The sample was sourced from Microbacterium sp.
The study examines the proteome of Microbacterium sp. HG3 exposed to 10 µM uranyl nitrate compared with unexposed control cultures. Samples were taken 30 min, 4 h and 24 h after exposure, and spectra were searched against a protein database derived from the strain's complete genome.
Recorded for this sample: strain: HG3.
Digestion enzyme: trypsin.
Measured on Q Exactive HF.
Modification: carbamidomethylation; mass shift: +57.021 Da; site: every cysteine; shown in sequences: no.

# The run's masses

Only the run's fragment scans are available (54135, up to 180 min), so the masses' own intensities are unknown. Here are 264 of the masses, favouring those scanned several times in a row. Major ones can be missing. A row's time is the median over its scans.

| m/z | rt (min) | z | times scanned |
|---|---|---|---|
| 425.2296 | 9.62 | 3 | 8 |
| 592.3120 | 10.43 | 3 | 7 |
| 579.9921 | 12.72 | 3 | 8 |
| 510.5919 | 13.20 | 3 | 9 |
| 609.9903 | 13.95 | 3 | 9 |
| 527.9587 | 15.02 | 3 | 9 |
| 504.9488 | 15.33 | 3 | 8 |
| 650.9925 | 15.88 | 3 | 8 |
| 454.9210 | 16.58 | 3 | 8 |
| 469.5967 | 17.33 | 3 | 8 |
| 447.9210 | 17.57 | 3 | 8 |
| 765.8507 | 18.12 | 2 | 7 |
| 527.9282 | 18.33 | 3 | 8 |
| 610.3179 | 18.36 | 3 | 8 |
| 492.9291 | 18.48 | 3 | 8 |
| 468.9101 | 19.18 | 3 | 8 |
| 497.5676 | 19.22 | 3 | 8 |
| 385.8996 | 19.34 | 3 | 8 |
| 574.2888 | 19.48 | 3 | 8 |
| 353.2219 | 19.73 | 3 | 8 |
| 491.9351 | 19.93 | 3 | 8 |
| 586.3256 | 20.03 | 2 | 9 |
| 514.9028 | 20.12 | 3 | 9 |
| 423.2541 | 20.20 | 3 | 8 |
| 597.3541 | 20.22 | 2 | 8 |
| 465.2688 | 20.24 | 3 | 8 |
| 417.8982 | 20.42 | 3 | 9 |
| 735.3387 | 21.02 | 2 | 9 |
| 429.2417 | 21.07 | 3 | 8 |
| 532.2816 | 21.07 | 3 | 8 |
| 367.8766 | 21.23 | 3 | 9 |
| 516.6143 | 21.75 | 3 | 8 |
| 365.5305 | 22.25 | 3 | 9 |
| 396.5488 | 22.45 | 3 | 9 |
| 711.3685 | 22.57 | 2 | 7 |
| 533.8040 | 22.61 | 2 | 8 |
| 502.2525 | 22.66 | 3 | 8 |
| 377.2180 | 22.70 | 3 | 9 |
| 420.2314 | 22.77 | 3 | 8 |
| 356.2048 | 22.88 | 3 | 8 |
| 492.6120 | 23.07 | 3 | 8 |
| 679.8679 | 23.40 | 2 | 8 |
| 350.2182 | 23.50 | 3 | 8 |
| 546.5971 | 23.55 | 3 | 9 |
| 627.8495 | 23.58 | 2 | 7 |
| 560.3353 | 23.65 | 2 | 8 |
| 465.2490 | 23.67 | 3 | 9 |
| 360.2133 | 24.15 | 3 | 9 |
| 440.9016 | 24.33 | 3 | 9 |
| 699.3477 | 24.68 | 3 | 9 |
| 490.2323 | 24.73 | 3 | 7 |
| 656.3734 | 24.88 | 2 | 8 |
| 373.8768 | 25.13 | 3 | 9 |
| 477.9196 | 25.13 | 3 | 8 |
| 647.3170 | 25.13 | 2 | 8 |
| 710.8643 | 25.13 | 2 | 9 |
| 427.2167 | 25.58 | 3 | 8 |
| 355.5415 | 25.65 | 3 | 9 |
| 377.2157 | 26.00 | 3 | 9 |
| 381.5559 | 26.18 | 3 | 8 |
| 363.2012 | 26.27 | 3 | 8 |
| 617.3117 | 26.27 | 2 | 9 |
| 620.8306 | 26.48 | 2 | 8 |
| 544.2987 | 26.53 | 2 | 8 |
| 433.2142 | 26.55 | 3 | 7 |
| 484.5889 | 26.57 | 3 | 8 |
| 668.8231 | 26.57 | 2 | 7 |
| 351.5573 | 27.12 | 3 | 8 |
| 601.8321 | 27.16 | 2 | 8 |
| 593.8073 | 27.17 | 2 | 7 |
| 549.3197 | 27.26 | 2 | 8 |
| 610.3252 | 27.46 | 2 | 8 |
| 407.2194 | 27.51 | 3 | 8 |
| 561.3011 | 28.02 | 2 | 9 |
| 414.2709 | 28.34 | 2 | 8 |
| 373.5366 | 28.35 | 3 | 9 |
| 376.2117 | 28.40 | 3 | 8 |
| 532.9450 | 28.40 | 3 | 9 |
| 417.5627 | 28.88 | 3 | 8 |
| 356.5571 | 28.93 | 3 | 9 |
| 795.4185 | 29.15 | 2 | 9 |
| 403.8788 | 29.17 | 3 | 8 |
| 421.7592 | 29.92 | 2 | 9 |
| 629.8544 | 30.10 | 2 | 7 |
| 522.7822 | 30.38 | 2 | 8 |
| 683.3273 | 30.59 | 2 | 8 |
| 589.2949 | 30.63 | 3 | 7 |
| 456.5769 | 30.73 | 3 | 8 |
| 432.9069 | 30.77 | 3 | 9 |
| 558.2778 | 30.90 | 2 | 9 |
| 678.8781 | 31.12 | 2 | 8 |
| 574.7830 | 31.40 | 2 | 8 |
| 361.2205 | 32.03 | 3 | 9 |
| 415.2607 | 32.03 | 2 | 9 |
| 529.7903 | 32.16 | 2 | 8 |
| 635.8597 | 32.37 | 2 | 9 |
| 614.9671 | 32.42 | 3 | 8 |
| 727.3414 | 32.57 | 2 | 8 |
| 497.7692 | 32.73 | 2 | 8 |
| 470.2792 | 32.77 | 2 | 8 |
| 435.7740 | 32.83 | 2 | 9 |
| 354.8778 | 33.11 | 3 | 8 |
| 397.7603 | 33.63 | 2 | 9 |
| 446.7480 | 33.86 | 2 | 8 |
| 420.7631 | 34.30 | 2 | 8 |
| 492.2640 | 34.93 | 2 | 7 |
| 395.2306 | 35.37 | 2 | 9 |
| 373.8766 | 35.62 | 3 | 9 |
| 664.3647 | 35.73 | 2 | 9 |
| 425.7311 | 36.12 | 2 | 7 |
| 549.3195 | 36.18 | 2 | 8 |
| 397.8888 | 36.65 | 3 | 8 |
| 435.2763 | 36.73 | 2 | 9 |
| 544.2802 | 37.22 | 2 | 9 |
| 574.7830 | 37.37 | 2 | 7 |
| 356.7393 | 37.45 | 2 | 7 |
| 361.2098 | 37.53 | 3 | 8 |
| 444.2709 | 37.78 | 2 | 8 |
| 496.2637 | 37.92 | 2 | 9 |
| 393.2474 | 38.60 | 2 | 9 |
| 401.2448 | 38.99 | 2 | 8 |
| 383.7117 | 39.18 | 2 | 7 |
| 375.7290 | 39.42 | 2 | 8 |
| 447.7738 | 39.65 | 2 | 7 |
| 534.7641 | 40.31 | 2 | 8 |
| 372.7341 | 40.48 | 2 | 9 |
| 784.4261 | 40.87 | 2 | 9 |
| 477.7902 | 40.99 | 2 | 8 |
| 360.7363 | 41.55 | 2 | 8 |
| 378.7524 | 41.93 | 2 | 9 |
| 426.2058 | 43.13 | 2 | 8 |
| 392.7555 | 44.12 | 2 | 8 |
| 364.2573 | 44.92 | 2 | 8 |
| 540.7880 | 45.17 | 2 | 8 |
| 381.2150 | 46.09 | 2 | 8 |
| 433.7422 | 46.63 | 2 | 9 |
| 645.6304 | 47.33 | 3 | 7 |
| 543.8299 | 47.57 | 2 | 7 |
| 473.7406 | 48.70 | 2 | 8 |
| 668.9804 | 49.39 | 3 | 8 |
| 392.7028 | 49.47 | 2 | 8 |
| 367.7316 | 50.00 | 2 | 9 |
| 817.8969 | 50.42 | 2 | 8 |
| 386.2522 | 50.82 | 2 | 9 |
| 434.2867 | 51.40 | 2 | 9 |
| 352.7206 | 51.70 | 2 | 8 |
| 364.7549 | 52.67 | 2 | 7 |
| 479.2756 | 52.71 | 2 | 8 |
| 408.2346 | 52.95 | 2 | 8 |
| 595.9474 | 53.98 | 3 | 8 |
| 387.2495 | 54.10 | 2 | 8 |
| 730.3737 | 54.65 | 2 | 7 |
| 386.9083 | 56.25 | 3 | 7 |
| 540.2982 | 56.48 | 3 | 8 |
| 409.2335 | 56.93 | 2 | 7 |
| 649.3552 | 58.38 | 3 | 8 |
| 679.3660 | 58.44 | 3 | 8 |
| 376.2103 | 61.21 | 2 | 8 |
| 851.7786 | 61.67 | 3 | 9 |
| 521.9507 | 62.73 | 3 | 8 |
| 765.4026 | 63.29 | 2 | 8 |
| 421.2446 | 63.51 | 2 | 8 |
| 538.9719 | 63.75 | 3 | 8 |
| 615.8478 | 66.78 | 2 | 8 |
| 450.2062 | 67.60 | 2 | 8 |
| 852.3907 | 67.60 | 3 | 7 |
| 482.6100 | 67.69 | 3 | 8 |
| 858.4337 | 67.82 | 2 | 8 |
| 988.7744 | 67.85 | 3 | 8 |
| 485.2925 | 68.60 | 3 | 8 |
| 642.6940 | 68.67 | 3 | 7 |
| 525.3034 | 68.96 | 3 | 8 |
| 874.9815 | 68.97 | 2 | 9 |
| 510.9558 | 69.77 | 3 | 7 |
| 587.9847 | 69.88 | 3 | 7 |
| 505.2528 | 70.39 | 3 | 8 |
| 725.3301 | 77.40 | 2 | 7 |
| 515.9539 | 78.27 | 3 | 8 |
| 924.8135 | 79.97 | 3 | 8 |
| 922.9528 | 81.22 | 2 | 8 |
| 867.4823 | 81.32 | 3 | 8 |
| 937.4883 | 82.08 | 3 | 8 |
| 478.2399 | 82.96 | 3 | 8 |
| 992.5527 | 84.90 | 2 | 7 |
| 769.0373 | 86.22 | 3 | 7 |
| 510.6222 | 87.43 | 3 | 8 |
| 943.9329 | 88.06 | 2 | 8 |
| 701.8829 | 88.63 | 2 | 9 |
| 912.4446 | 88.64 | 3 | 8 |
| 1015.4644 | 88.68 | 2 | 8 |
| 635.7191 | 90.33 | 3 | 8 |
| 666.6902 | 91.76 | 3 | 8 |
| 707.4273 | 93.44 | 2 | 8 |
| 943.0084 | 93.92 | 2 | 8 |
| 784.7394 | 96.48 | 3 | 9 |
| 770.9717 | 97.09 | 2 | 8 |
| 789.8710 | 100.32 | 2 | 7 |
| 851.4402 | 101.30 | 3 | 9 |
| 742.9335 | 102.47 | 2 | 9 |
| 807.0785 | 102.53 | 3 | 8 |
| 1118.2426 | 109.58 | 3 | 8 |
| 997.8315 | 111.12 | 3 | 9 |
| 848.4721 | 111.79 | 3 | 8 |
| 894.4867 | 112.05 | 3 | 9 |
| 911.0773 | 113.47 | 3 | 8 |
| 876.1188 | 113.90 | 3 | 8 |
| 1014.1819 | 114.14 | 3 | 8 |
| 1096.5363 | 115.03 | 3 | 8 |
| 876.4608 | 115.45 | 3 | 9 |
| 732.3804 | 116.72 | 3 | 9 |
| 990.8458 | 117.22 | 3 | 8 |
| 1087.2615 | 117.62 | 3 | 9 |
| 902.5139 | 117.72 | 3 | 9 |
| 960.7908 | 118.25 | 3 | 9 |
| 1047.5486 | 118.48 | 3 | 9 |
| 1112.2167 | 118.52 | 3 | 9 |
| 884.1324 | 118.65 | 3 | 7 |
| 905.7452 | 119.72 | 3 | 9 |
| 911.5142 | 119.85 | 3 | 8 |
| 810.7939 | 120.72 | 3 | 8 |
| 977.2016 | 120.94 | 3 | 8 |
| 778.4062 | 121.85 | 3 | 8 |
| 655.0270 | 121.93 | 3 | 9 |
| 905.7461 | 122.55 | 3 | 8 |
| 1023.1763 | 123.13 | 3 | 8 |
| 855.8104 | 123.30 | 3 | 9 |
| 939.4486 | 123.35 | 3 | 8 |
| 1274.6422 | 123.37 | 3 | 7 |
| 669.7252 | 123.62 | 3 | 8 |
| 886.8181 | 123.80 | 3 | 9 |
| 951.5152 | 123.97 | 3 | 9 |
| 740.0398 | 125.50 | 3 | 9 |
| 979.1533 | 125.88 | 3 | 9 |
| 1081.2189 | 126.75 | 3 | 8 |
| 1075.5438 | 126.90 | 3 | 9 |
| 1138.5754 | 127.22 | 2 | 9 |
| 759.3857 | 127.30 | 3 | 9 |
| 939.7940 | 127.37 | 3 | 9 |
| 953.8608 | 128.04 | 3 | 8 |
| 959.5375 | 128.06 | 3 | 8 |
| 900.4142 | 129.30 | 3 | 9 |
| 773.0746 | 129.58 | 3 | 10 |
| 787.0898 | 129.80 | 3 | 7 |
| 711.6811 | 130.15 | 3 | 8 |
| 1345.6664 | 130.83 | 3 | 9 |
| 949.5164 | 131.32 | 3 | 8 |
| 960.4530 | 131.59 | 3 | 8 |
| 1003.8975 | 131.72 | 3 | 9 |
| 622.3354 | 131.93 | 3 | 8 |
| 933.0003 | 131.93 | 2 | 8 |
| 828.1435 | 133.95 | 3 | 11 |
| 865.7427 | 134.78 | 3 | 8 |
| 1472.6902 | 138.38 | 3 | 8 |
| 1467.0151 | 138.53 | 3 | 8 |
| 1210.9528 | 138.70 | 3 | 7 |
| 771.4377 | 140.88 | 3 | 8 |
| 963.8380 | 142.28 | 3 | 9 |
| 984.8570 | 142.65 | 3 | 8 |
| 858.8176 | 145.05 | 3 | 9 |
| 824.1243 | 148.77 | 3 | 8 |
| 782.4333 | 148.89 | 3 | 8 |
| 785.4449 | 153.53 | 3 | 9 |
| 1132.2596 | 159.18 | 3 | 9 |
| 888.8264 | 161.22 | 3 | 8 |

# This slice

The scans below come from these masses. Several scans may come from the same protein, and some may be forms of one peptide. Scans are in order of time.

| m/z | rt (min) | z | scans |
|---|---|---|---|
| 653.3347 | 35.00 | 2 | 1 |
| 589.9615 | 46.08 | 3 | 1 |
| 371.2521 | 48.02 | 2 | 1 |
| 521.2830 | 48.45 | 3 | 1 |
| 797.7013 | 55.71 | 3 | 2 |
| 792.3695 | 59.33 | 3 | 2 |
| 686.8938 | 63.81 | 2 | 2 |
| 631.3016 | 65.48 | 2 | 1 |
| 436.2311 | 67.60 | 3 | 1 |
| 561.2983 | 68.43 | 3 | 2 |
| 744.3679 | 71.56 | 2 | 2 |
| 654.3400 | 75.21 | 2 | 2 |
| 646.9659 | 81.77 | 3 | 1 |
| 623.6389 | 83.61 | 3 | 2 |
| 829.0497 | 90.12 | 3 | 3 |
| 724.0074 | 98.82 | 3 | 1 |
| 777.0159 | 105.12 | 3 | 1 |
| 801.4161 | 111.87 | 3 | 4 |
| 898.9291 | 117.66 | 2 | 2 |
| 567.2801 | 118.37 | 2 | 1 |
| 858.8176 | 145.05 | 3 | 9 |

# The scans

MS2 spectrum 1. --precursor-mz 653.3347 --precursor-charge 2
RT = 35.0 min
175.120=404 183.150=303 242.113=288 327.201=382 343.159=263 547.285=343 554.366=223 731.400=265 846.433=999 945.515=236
Possible peptides:
1. STATVDIAGDTVR	high
Fragment assignments:
- y_1, 175.120
- y_5, 547.285
- y_7, 731.400
- y_8, 846.433
- y_9, 945.515
- b_3-H2O, 242.113
- b_4-H2O, 343.159

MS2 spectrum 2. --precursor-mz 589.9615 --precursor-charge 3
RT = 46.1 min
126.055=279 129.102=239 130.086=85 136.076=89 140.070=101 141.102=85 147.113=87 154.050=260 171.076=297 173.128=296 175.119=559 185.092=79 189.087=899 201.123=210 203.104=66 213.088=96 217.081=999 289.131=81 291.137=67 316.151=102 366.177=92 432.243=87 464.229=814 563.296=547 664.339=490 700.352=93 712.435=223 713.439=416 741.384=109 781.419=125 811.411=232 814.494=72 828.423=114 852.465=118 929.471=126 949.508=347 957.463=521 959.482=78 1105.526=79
Possible peptides:
1. SEVLRDQEFTVGTMR	very high
Fragment assignments:
- y_1, 175.119
- y_4, 464.229
- y_5, 563.296
- y_6, 664.339
- y_7, 811.411
- b_2, 217.081
- b_3, 316.151
- b_6, 700.352
- b_7, 828.423
- b_8, 957.463
- y_2-NH3, 289.131
- a_2, 189.087
- a_8, 929.471
- internal-TV-CO, 173.128
- internal-TV, 201.123

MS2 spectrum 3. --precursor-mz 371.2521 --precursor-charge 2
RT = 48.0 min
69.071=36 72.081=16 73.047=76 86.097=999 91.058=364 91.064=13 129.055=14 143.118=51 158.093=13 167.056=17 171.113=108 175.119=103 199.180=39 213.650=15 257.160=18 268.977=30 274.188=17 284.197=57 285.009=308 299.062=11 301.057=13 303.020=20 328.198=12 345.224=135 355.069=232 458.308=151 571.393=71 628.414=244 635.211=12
Possible peptides:
1. IGLLAVR	very high
Fragment assignments:
- y_1, 175.119
- y_2, 274.188
- y_3, 345.224
- y_4, 458.308
- y_5, 571.393
- y_6, 628.414
- b_2, 171.113
- b_3, 284.197
- y_1-NH3, 158.093
- y_2-NH3, 257.160
- y_3-NH3, 328.198
- a_2, 143.118
- imm V, 72.081
- imm L/I, 86.097

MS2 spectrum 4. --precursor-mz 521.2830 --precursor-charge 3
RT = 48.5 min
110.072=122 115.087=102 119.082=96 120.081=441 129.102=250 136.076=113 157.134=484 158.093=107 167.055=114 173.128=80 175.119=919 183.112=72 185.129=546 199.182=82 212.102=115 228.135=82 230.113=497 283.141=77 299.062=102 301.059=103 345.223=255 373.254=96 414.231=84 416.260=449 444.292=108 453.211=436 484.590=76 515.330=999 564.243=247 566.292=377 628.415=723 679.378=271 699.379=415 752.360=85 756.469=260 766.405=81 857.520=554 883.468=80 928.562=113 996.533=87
Possible peptides:
1. LSIRDNPSLIYDR	very high
Fragment assignments:
- y_1, 175.119
- y_3, 453.211
- y_4, 566.292
- y_5, 679.378
- y_6, 766.405
- b_6, 699.379
- b_8, 883.468
- b_9, 996.533
- y_1-NH3, 158.093
- b_2-H2O, 183.112
- a_2, 173.128
- imm Y, 136.076

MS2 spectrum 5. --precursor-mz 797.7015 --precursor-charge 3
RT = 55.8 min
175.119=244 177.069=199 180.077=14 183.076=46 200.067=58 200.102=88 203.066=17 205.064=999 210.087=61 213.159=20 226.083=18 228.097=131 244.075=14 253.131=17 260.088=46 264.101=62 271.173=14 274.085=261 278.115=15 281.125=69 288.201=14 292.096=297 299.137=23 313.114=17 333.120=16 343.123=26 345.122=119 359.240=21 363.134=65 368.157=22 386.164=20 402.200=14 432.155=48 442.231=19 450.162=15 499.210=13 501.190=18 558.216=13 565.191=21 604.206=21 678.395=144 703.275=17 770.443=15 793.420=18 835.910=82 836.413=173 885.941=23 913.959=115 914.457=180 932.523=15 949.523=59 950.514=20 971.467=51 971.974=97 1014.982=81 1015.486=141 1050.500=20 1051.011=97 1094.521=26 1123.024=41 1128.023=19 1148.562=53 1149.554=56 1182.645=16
Possible peptides:
1. M[Oxidation]GSASDGVGGYEVTDRDTAFAIR	very high
Fragment assignments:
- y_1, 175.119
- y_2, 288.201
- y_3, 359.240
- y_6, 678.395
- y_7, 793.420
- y_8, 949.523
- y_15 2+, 835.910
- y_17 2+, 913.959
- y_18 2+, 971.467
- y_19 2+, 1014.982
- y_20 2+, 1050.500
- b_2, 205.064
- b_3, 292.096
- b_4, 363.134
- b_5, 450.162
- b_6, 565.191
- y_2-NH3, 271.173
- y_10-NH3, 1148.562
- b_3-CH4SO, 228.097
- b_3-H2O, 274.085
- b_4-CH4SO, 299.137
- b_4-H2O, 345.122
- b_5-CH4SO, 386.164
- b_5-H2O, 432.155
- b_6-CH4SO, 501.190
- b_7-CH4SO, 558.216
- b_7-H2O, 604.206
- b_8-H2O, 703.275
- a_2, 177.069
- a_3, 264.101
- internal-SD, 203.066
- internal-SDG, 260.088
- internal-GGY, 278.115
- y_17 2+ iso1, 914.457
- y_18 2+ iso1, 971.974
- y_19 2+ iso1, 1015.486

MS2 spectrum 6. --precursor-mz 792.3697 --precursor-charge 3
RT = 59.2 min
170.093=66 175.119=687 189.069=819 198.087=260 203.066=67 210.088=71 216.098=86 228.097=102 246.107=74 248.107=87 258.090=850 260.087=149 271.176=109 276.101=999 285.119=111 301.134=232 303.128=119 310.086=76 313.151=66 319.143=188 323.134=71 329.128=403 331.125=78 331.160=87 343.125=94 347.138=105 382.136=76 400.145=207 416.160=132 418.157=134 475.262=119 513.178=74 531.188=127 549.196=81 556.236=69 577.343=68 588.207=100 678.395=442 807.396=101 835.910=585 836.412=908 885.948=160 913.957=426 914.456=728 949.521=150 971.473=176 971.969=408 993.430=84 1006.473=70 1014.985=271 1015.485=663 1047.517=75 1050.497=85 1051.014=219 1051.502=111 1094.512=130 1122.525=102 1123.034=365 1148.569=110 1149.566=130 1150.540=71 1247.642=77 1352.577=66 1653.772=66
Against scan 5, the neutral mass is about 16.00 Da lighter. Shared peaks include that scan's y_1, y_6, y_8, y_15 2+, y_17 2+, y_18 2+, y_19 2+ and y_20 2+. Moved by the same mass: that scan's b_2 to 189.069, b_3 to 276.101, b_4 to 347.138, b_6 to 549.196.
Possible peptides:
1. MGSASDGVGGYEVTDRDTAFAIR	very high
Fragment assignments:
- y_1, 175.119
- y_5, 577.343
- y_6, 678.395
- y_8, 949.521
- y_8 2+, 475.262
- y_14 2+, 807.396
- y_15 2+, 835.910
- y_17 2+, 913.957
- y_18 2+, 971.473
- y_19 2+, 1014.985
- y_20 2+, 1050.497
- y_22 2+, 1122.525
- b_2, 189.069
- b_3, 276.101
- b_4, 347.138
- b_6, 549.196
- y_2-NH3, 271.176
- y_9-NH3, 1047.517
- y_10-NH3, 1148.569
- y_11-NH3, 1247.642
- y_15-NH3, 1653.772
- y_19-NH3 2+, 1006.473
- b_3-H2O, 258.090
- b_4-H2O, 329.128
- b_5-H2O, 416.160
- b_6-H2O, 531.188
- b_7-H2O, 588.207
- a_3, 248.107
- a_4, 319.143
- internal-GSA-H2O, 198.087
- internal-SD, 203.066
- internal-GSA, 216.098
- internal-SAS-H2O, 228.097
- internal-SAS, 246.107
- internal-SDG, 260.087
- internal-GSAS, 303.128
- internal-ASDG, 331.125
- y_15 2+ iso1, 836.412
- y_17 2+ iso1, 914.456
- y_10-NH3 iso1, 1149.566

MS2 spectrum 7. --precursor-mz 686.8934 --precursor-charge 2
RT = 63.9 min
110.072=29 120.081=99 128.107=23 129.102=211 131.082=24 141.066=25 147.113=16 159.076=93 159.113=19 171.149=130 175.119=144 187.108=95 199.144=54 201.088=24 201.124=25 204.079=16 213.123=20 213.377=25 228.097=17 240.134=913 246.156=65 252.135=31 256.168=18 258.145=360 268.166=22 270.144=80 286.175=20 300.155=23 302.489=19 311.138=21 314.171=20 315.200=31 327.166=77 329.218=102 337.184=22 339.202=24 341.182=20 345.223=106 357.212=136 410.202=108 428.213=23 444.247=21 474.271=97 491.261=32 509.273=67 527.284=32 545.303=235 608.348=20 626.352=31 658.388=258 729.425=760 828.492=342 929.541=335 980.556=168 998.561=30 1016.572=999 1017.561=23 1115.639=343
Possible peptides:
1. ASVVSTVALAEVAR	very high
Fragment assignments:
- y_1, 175.119
- y_2, 246.156
- y_3, 345.223
- y_4, 474.271
- y_6, 658.388
- y_7, 729.425
- y_9, 929.541
- y_10, 1016.572
- y_11, 1115.639
- b_2, 159.076
- b_3, 258.145
- b_4, 357.212
- b_5, 444.247
- y_10-H2O, 998.561
- b_2-H2O, 141.066
- b_3-H2O, 240.134
- b_4-H2O, 339.202
- b_6-H2O, 527.284
- b_7-H2O, 626.352
- a_2, 131.082
- a_4, 329.218
- internal-SV-CO, 159.113
- internal-VV-CO, 171.149
- internal-SV, 187.108
- internal-VV, 199.144
- internal-AE, 201.088
- internal-TV, 201.124
- internal-ALA, 256.168
- internal-SVV-H2O, 268.166
- internal-SVV, 286.175
- internal-AEV, 300.155
- internal-LAE, 314.171

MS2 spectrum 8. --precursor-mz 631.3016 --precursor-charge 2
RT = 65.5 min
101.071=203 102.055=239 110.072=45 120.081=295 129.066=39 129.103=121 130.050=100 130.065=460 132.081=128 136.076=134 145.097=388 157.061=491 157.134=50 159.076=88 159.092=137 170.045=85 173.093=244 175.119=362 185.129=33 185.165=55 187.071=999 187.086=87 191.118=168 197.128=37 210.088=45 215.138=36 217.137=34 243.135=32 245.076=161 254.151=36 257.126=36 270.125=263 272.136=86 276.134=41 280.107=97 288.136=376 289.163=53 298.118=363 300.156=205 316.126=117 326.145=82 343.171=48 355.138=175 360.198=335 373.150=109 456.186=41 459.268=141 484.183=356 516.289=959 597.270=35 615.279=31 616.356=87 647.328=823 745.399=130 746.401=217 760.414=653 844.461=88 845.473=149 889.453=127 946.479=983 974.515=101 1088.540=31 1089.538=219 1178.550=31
Possible peptides:
1. EWGELMGVANR	very high
Fragment assignments:
- y_1, 175.119
- y_2, 289.163
- y_3, 360.198
- y_4, 459.268
- y_5, 516.289
- y_6, 647.328
- y_7, 760.414
- y_8, 889.453
- y_9, 946.479
- b_2, 316.126
- b_3, 373.150
- b_5, 615.279
- y_2-NH3, 272.136
- y_3-NH3, 343.171
- b_2-H2O, 298.118
- b_3-H2O, 355.138
- b_4-H2O, 484.183
- b_5-H2O, 597.270
- a_1, 102.055
- a_2, 288.136
- internal-GE-CO, 159.076
- internal-GE, 187.071
- internal-EL-CO, 215.138
- internal-EL, 243.135
- internal-GEL, 300.156
- imm W, 159.092

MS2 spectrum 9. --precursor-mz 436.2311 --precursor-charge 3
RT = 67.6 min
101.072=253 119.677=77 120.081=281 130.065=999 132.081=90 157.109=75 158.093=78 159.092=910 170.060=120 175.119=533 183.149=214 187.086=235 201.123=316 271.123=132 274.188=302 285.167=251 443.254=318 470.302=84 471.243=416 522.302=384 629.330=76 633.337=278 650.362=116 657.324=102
Possible peptides:
1. RQWWQTFVR	very high
Fragment assignments:
- y_1, 175.119
- y_2, 274.188
- y_4, 522.302
- y_5, 650.362
- b_2, 285.167
- b_3, 471.243
- b_4, 657.324
- y_1-H2O, 157.109
- y_1-NH3, 158.093
- y_5-NH3, 633.337
- a_3, 443.254
- a_4, 629.330
- imm Q, 101.072
- imm F, 120.081
- imm W, 159.092

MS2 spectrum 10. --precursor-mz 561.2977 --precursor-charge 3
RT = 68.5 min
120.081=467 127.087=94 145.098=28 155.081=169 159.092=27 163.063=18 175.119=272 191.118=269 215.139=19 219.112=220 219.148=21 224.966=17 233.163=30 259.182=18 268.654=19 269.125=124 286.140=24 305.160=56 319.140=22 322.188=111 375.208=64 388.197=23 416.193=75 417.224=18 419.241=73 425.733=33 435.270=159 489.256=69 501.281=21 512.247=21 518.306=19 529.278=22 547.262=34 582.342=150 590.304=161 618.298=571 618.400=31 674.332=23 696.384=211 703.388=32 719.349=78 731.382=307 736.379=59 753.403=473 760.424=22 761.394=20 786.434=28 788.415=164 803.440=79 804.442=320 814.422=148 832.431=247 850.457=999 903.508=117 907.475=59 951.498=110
Possible peptides:
1. AFRNEITPGNFIFR	very high
Fragment assignments:
- y_1, 175.119
- y_2, 322.188
- y_3, 435.270
- y_4, 582.342
- y_5, 696.384
- y_6, 753.403
- y_7, 850.457
- y_7 2+, 425.733
- y_8, 951.498
- b_2, 219.112
- b_4, 489.256
- b_5, 618.298
- b_6, 731.382
- b_7, 832.431
- y_2-NH3, 305.160
- y_6-NH3, 736.379
- b_7-H2O, 814.422
- a_2, 191.118
- a_5, 590.304
- a_6, 703.388
- internal-PG-CO, 127.087
- internal-PG, 155.081
- internal-IT, 215.139
- internal-PGN, 269.125
- internal-GNF, 319.140
- internal-PGNF, 416.193
- internal-PGNFI, 529.278
- internal-FRNE, 547.262
- imm F, 120.081

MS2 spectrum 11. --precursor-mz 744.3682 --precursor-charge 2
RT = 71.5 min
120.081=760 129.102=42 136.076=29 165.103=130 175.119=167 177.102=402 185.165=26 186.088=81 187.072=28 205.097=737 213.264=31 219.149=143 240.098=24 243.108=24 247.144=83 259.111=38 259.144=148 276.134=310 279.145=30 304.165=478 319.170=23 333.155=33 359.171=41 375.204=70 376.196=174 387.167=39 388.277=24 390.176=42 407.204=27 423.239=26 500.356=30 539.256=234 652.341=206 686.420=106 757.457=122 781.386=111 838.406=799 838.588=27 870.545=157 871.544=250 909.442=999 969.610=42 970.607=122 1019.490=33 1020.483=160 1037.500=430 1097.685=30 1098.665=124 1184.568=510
Possible peptides:
1. GFVFQAGEIYGGSR	very high
Fragment assignments:
- y_1, 175.119
- y_3, 319.170
- y_4, 376.196
- y_5, 539.256
- y_6, 652.341
- y_7, 781.386
- y_8, 838.406
- y_9, 909.442
- y_10, 1037.500
- y_11, 1184.568
- b_2, 205.097
- b_3, 304.165
- y_4-NH3, 359.171
- y_10-H2O, 1019.490
- y_10-NH3, 1020.483
- a_2, 177.102
- internal-GE, 187.072
- internal-FV-CO, 219.149
- internal-FV, 247.144
- internal-FQ, 276.134
- internal-VFQ, 375.204
- imm F, 120.081
- imm Y, 136.076

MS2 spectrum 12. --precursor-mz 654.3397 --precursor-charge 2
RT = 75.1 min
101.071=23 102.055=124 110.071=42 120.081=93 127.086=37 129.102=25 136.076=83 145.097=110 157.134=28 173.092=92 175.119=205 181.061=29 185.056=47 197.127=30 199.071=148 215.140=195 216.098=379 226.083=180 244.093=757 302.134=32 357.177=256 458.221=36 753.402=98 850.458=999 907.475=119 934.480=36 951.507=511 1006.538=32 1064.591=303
Relative to scan 10, the neutral mass is about 374.21 Da lighter. Recurring here: scan 10's y_1, y_6, y_7 and y_8. Shifted by that mass: that scan's b_5 to 244.093 (b_2 here), b_6 to 357.177 (b_3 here), b_7 to 458.221 (b_4 here).
Possible peptides:
1. NEITPGNFIFR	very high
Fragment assignments:
- y_1, 175.119
- y_6, 753.402
- y_7, 850.458
- y_8, 951.507
- y_9, 1064.591
- b_2, 244.093
- b_3, 357.177
- b_4, 458.221
- y_8-NH3, 934.480
- b_2-H2O, 226.083
- a_2, 216.098
- internal-IT-H2O, 197.127
- internal-IT, 215.140
- imm E, 102.055
- imm F, 120.081

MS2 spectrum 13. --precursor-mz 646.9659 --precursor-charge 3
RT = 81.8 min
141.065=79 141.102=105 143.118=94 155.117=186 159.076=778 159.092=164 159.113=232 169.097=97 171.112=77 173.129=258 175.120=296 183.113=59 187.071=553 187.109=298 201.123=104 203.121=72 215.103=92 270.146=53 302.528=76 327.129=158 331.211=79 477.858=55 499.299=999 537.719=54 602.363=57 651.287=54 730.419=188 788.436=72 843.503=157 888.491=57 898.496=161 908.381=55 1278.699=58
Possible peptides: none found

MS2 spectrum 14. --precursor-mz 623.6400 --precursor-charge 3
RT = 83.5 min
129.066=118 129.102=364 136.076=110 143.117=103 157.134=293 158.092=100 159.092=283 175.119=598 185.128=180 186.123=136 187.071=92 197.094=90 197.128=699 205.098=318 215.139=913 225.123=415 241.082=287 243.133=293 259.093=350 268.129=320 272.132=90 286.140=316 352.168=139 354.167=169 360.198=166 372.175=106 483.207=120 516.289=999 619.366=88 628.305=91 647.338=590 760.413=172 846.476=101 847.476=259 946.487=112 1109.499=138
Against scan 8, this peptide measures about 607.31 Da heavier. Recurring here: scan 8's y_1, y_3, y_5, y_6, y_7 and y_9.
Possible peptides:
1. FGFAGKEWGELMGVANR	very high
Fragment assignments:
- y_1, 175.119
- y_3, 360.198
- y_5, 516.289
- y_6, 647.338
- y_7, 760.413
- y_9, 946.487
- b_2, 205.098
- b_3, 352.168
- b_10, 1109.499
- y_1-NH3, 158.092
- y_2-NH3, 272.132
- imm W, 159.092

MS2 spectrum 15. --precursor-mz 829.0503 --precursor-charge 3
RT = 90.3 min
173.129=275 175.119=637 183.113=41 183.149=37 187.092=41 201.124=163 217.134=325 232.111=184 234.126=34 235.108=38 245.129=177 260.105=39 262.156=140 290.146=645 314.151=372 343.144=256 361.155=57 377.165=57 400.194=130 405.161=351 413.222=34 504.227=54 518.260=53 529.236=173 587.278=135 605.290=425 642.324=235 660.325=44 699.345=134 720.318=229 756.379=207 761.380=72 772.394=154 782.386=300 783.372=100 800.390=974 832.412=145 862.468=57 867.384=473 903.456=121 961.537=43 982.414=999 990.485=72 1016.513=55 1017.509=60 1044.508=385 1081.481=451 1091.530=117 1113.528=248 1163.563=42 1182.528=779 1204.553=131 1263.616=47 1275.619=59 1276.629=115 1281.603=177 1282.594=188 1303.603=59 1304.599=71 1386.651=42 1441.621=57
Possible peptides:
1. RQDEIGTPFCVTVDFDSLDDR	very high
Fragment assignments:
- y_1, 175.119
- y_2, 290.146
- y_4, 518.260
- y_5, 605.290
- y_6, 720.318
- y_7, 867.384
- y_8, 982.414
- y_9, 1081.481
- y_10, 1182.528
- y_11, 1281.603
- y_12, 1441.621
- b_3, 400.194
- b_4, 529.236
- b_5, 642.324
- b_6, 699.345
- b_7, 800.390
- b_9, 1044.508
- b_10, 1204.553
- b_11, 1303.603
- y_5-H2O, 587.278
- b_7-H2O, 782.386
- b_7-NH3, 783.372
- b_12-H2O, 1386.651
- a_7, 772.394
- a_9, 1016.513
- a_11, 1275.619
- internal-VT-CO, 173.129
- internal-VT-H2O, 183.113
- internal-VT, 201.124
- internal-PF-CO, 217.134
- internal-CV-CO, 232.111
- internal-PF, 245.129
- internal-CV, 260.105
- internal-CVT-H2O, 343.144
- internal-CVT, 361.155
- internal-PFC, 405.161
- internal-PFCV, 504.227
- a_9 iso1, 1017.509
- b_11 iso1, 1304.599

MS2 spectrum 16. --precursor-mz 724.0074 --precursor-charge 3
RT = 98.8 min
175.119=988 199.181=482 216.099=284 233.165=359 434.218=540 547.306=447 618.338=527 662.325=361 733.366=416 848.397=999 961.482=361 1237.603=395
Possible peptides:
1. IFAWATSTDSEIDDALMQR	high
Fragment assignments:
- y_1, 175.119
- y_3, 434.218
- y_4, 547.306
- y_5, 618.338
- y_6, 733.366
- y_7, 848.397
- y_8, 961.482
- a_2, 233.165

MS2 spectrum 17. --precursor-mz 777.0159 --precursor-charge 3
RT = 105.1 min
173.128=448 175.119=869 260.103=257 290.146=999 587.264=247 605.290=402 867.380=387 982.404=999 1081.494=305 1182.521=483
Compared with scan 15, this peptide measures about 156.10 Da lighter. Recurring here: scan 15's y_1, y_2, y_5, y_7, y_8, y_9 and y_10.
Possible peptides:
1. QDEIGTPFCVTVDFDSLDDR	high
Fragment assignments:
- y_1, 175.119
- y_2, 290.146
- y_5, 605.290
- y_7, 867.380
- y_8, 982.404
- y_9, 1081.494
- y_10, 1182.521

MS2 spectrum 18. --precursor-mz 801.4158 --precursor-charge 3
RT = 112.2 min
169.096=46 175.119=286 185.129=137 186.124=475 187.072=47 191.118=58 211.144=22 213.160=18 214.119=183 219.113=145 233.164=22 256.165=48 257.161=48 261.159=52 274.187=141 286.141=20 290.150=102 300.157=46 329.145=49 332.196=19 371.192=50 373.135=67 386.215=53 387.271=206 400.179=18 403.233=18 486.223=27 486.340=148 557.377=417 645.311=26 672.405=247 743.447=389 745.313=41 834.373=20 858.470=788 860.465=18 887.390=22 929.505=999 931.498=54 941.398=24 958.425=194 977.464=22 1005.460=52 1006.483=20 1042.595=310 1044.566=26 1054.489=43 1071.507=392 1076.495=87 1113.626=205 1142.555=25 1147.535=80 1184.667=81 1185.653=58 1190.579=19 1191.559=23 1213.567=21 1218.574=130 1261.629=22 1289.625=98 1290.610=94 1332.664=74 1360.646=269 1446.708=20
Possible peptides:
1. NVDGTDREALFAALADADAVLVR	very high
Fragment assignments:
- y_1, 175.119
- y_2, 274.187
- y_3, 387.271
- y_4, 486.340
- y_5, 557.377
- y_6, 672.405
- y_7, 743.447
- y_8, 858.470
- y_9, 929.505
- y_10, 1042.595
- y_11, 1113.626
- y_12, 1184.667
- b_2, 214.119
- b_3, 329.145
- b_8, 887.390
- b_9, 958.425
- b_10, 1071.507
- b_11, 1218.574
- b_12, 1289.625
- b_12 2+, 645.311
- b_13, 1360.646
- y_2-NH3, 257.161
- b_9-NH3, 941.398
- b_10-NH3, 1054.489
- a_2, 186.124
- a_11, 1190.579
- a_13, 1332.664
- internal-AL, 185.129
- internal-AD, 187.072
- internal-FA-CO, 191.118
- internal-VL, 213.160
- internal-FA, 219.113
- internal-LF-CO, 233.164
- internal-AAL, 256.165
- internal-LF, 261.159
- internal-DAV, 286.141
- internal-FAA, 290.150
- internal-LAD, 300.157
- internal-ALF, 332.196
- internal-ALAD, 371.192
- internal-ADAD, 373.135
- internal-ALFA, 403.233

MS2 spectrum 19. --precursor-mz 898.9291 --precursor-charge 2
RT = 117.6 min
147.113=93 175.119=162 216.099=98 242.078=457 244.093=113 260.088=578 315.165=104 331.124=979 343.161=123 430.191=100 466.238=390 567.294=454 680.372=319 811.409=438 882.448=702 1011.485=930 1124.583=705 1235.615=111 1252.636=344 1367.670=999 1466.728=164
Possible peptides:
1. DSGAVDQLEAMITGYAR	very high
Fragment assignments:
- y_1, 175.119
- y_4, 466.238
- y_5, 567.294
- y_6, 680.372
- y_7, 811.409
- y_8, 882.448
- y_9, 1011.485
- y_10, 1124.583
- y_11, 1252.636
- y_12, 1367.670
- y_13, 1466.728
- b_3, 260.088
- b_4, 331.124
- b_5, 430.191
- y_11-NH3, 1235.615
- b_3-H2O, 242.078
- internal-SGA, 216.099
- internal-DQ, 244.093
- internal-SGAV, 315.165
- internal-VDQ, 343.161

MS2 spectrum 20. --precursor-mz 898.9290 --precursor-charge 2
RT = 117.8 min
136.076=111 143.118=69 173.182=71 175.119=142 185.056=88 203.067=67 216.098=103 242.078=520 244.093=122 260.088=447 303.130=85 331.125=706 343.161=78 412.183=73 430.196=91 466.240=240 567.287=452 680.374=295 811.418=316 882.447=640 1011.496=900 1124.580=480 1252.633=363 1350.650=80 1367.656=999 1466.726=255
Same precursor as scan 19 and at about the same time. Shared peaks include scan 19's y_6, y_7, y_8, y_9, y_10, y_11, y_12 and y_13.
Possible peptides:
1. DSGAVDQLEAMITGYAR	very high
Fragment assignments:
- y_1, 175.119
- y_4, 466.240
- y_5, 567.287
- y_6, 680.374
- y_7, 811.418
- y_8, 882.447
- y_9, 1011.496
- y_10, 1124.580
- y_11, 1252.633
- y_12, 1367.656
- y_13, 1466.726
- b_2, 203.067
- b_3, 260.088
- b_4, 331.125
- b_5, 430.196
- y_12-NH3, 1350.650
- b_2-H2O, 185.056
- b_3-H2O, 242.078
- b_5-H2O, 412.183
- a_4, 303.130
- internal-SGA, 216.098
- internal-DQ, 244.093
- internal-VDQ, 343.161
- imm Y, 136.076

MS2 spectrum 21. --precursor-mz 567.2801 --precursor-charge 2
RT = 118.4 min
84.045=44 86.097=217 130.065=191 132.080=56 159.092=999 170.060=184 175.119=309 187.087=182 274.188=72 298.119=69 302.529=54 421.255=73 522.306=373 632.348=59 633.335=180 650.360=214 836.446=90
Against scan 9, this peptide measures about 173.13 Da lighter. The peaks in common include that scan's y_1, y_2, y_4 and y_5. Moved by the same mass: that scan's b_3 to 298.119 (b_2 here).
Possible peptides:
1. [Gln->pyro-Glu]-QWWQTFVR	very high
Fragment assignments:
- y_1, 175.119
- y_2, 274.188
- y_3, 421.255
- y_4, 522.306
- y_5, 650.360
- y_6, 836.446
- b_2, 298.119
- y_5-H2O, 632.348
- y_5-NH3, 633.335
- a_1, 84.045
- imm W, 159.092

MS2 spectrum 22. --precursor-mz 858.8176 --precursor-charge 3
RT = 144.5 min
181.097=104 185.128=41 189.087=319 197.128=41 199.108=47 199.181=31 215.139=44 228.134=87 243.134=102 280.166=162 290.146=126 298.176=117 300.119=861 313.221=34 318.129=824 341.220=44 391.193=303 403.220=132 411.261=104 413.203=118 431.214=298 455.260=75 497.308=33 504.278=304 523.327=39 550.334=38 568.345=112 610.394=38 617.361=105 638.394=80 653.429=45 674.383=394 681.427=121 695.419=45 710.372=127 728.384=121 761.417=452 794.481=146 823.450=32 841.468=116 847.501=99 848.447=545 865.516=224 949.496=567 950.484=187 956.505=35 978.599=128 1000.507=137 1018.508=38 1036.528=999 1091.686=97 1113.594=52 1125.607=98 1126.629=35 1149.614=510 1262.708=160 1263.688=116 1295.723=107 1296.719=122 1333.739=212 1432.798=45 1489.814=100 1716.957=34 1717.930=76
Possible peptides: unknown

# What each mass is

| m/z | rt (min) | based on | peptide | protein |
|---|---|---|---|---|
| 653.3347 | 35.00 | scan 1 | STATVDIAGDTVR | - |
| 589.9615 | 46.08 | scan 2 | SEVLRDQEFTVGTMR | - |
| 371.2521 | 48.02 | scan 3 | IGLLAVR | murF |
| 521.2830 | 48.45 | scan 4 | LSIRDNPSLIYDR | - |
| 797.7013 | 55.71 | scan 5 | M[Oxidation]GSASDGVGGYEVTDRDTAFAIR | - |
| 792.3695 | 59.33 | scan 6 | MGSASDGVGGYEVTDRDTAFAIR | - |
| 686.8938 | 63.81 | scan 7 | ASVVSTVALAEVAR | rnc |
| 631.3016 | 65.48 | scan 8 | EWGELMGVANR | Glycine--tRNA ligase (A0ACD4B4R8) |
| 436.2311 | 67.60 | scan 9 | RQWWQTFVR | Glycine--tRNA ligase (A0ACD4B4R8) |
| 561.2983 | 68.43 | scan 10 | AFRNEITPGNFIFR | Glycine--tRNA ligase (A0ACD4B4R8) |
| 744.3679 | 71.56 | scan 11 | GFVFQAGEIYGGSR | Glycine--tRNA ligase (A0ACD4B4R8) |
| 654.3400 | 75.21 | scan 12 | NEITPGNFIFR | Glycine--tRNA ligase (A0ACD4B4R8) |
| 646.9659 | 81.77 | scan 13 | unknown | - |
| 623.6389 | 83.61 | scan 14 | FGFAGKEWGELMGVANR | Glycine--tRNA ligase (A0ACD4B4R8) |
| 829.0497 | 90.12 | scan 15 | RQDEIGTPFCVTVDFDSLDDR | Glycine--tRNA ligase (A0ACD4B4R8) |
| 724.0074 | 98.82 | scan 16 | IFAWATSTDSEIDDALMQR | - |
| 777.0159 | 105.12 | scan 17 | QDEIGTPFCVTVDFDSLDDR | Glycine--tRNA ligase (A0ACD4B4R8) |
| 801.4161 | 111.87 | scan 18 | NVDGTDREALFAALADADAVLVR | - |
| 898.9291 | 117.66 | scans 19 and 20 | DSGAVDQLEAMITGYAR | - |
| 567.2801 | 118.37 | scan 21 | [Gln->pyro-Glu]-QWWQTFVR | Glycine--tRNA ligase (A0ACD4B4R8) |
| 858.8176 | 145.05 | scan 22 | unknown | - |

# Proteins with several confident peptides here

- Scans 8, 9, 10, 11, 12, 14, 15, 17 and 21: 9 peptides of Glycine--tRNA ligase (NMQ05_16380, A0ACD4B4R8, Microbacterium maritypicum). These scans cover residues 18-31, 49-57, 193-206, 273-289 and 410-430 of its 461 residues.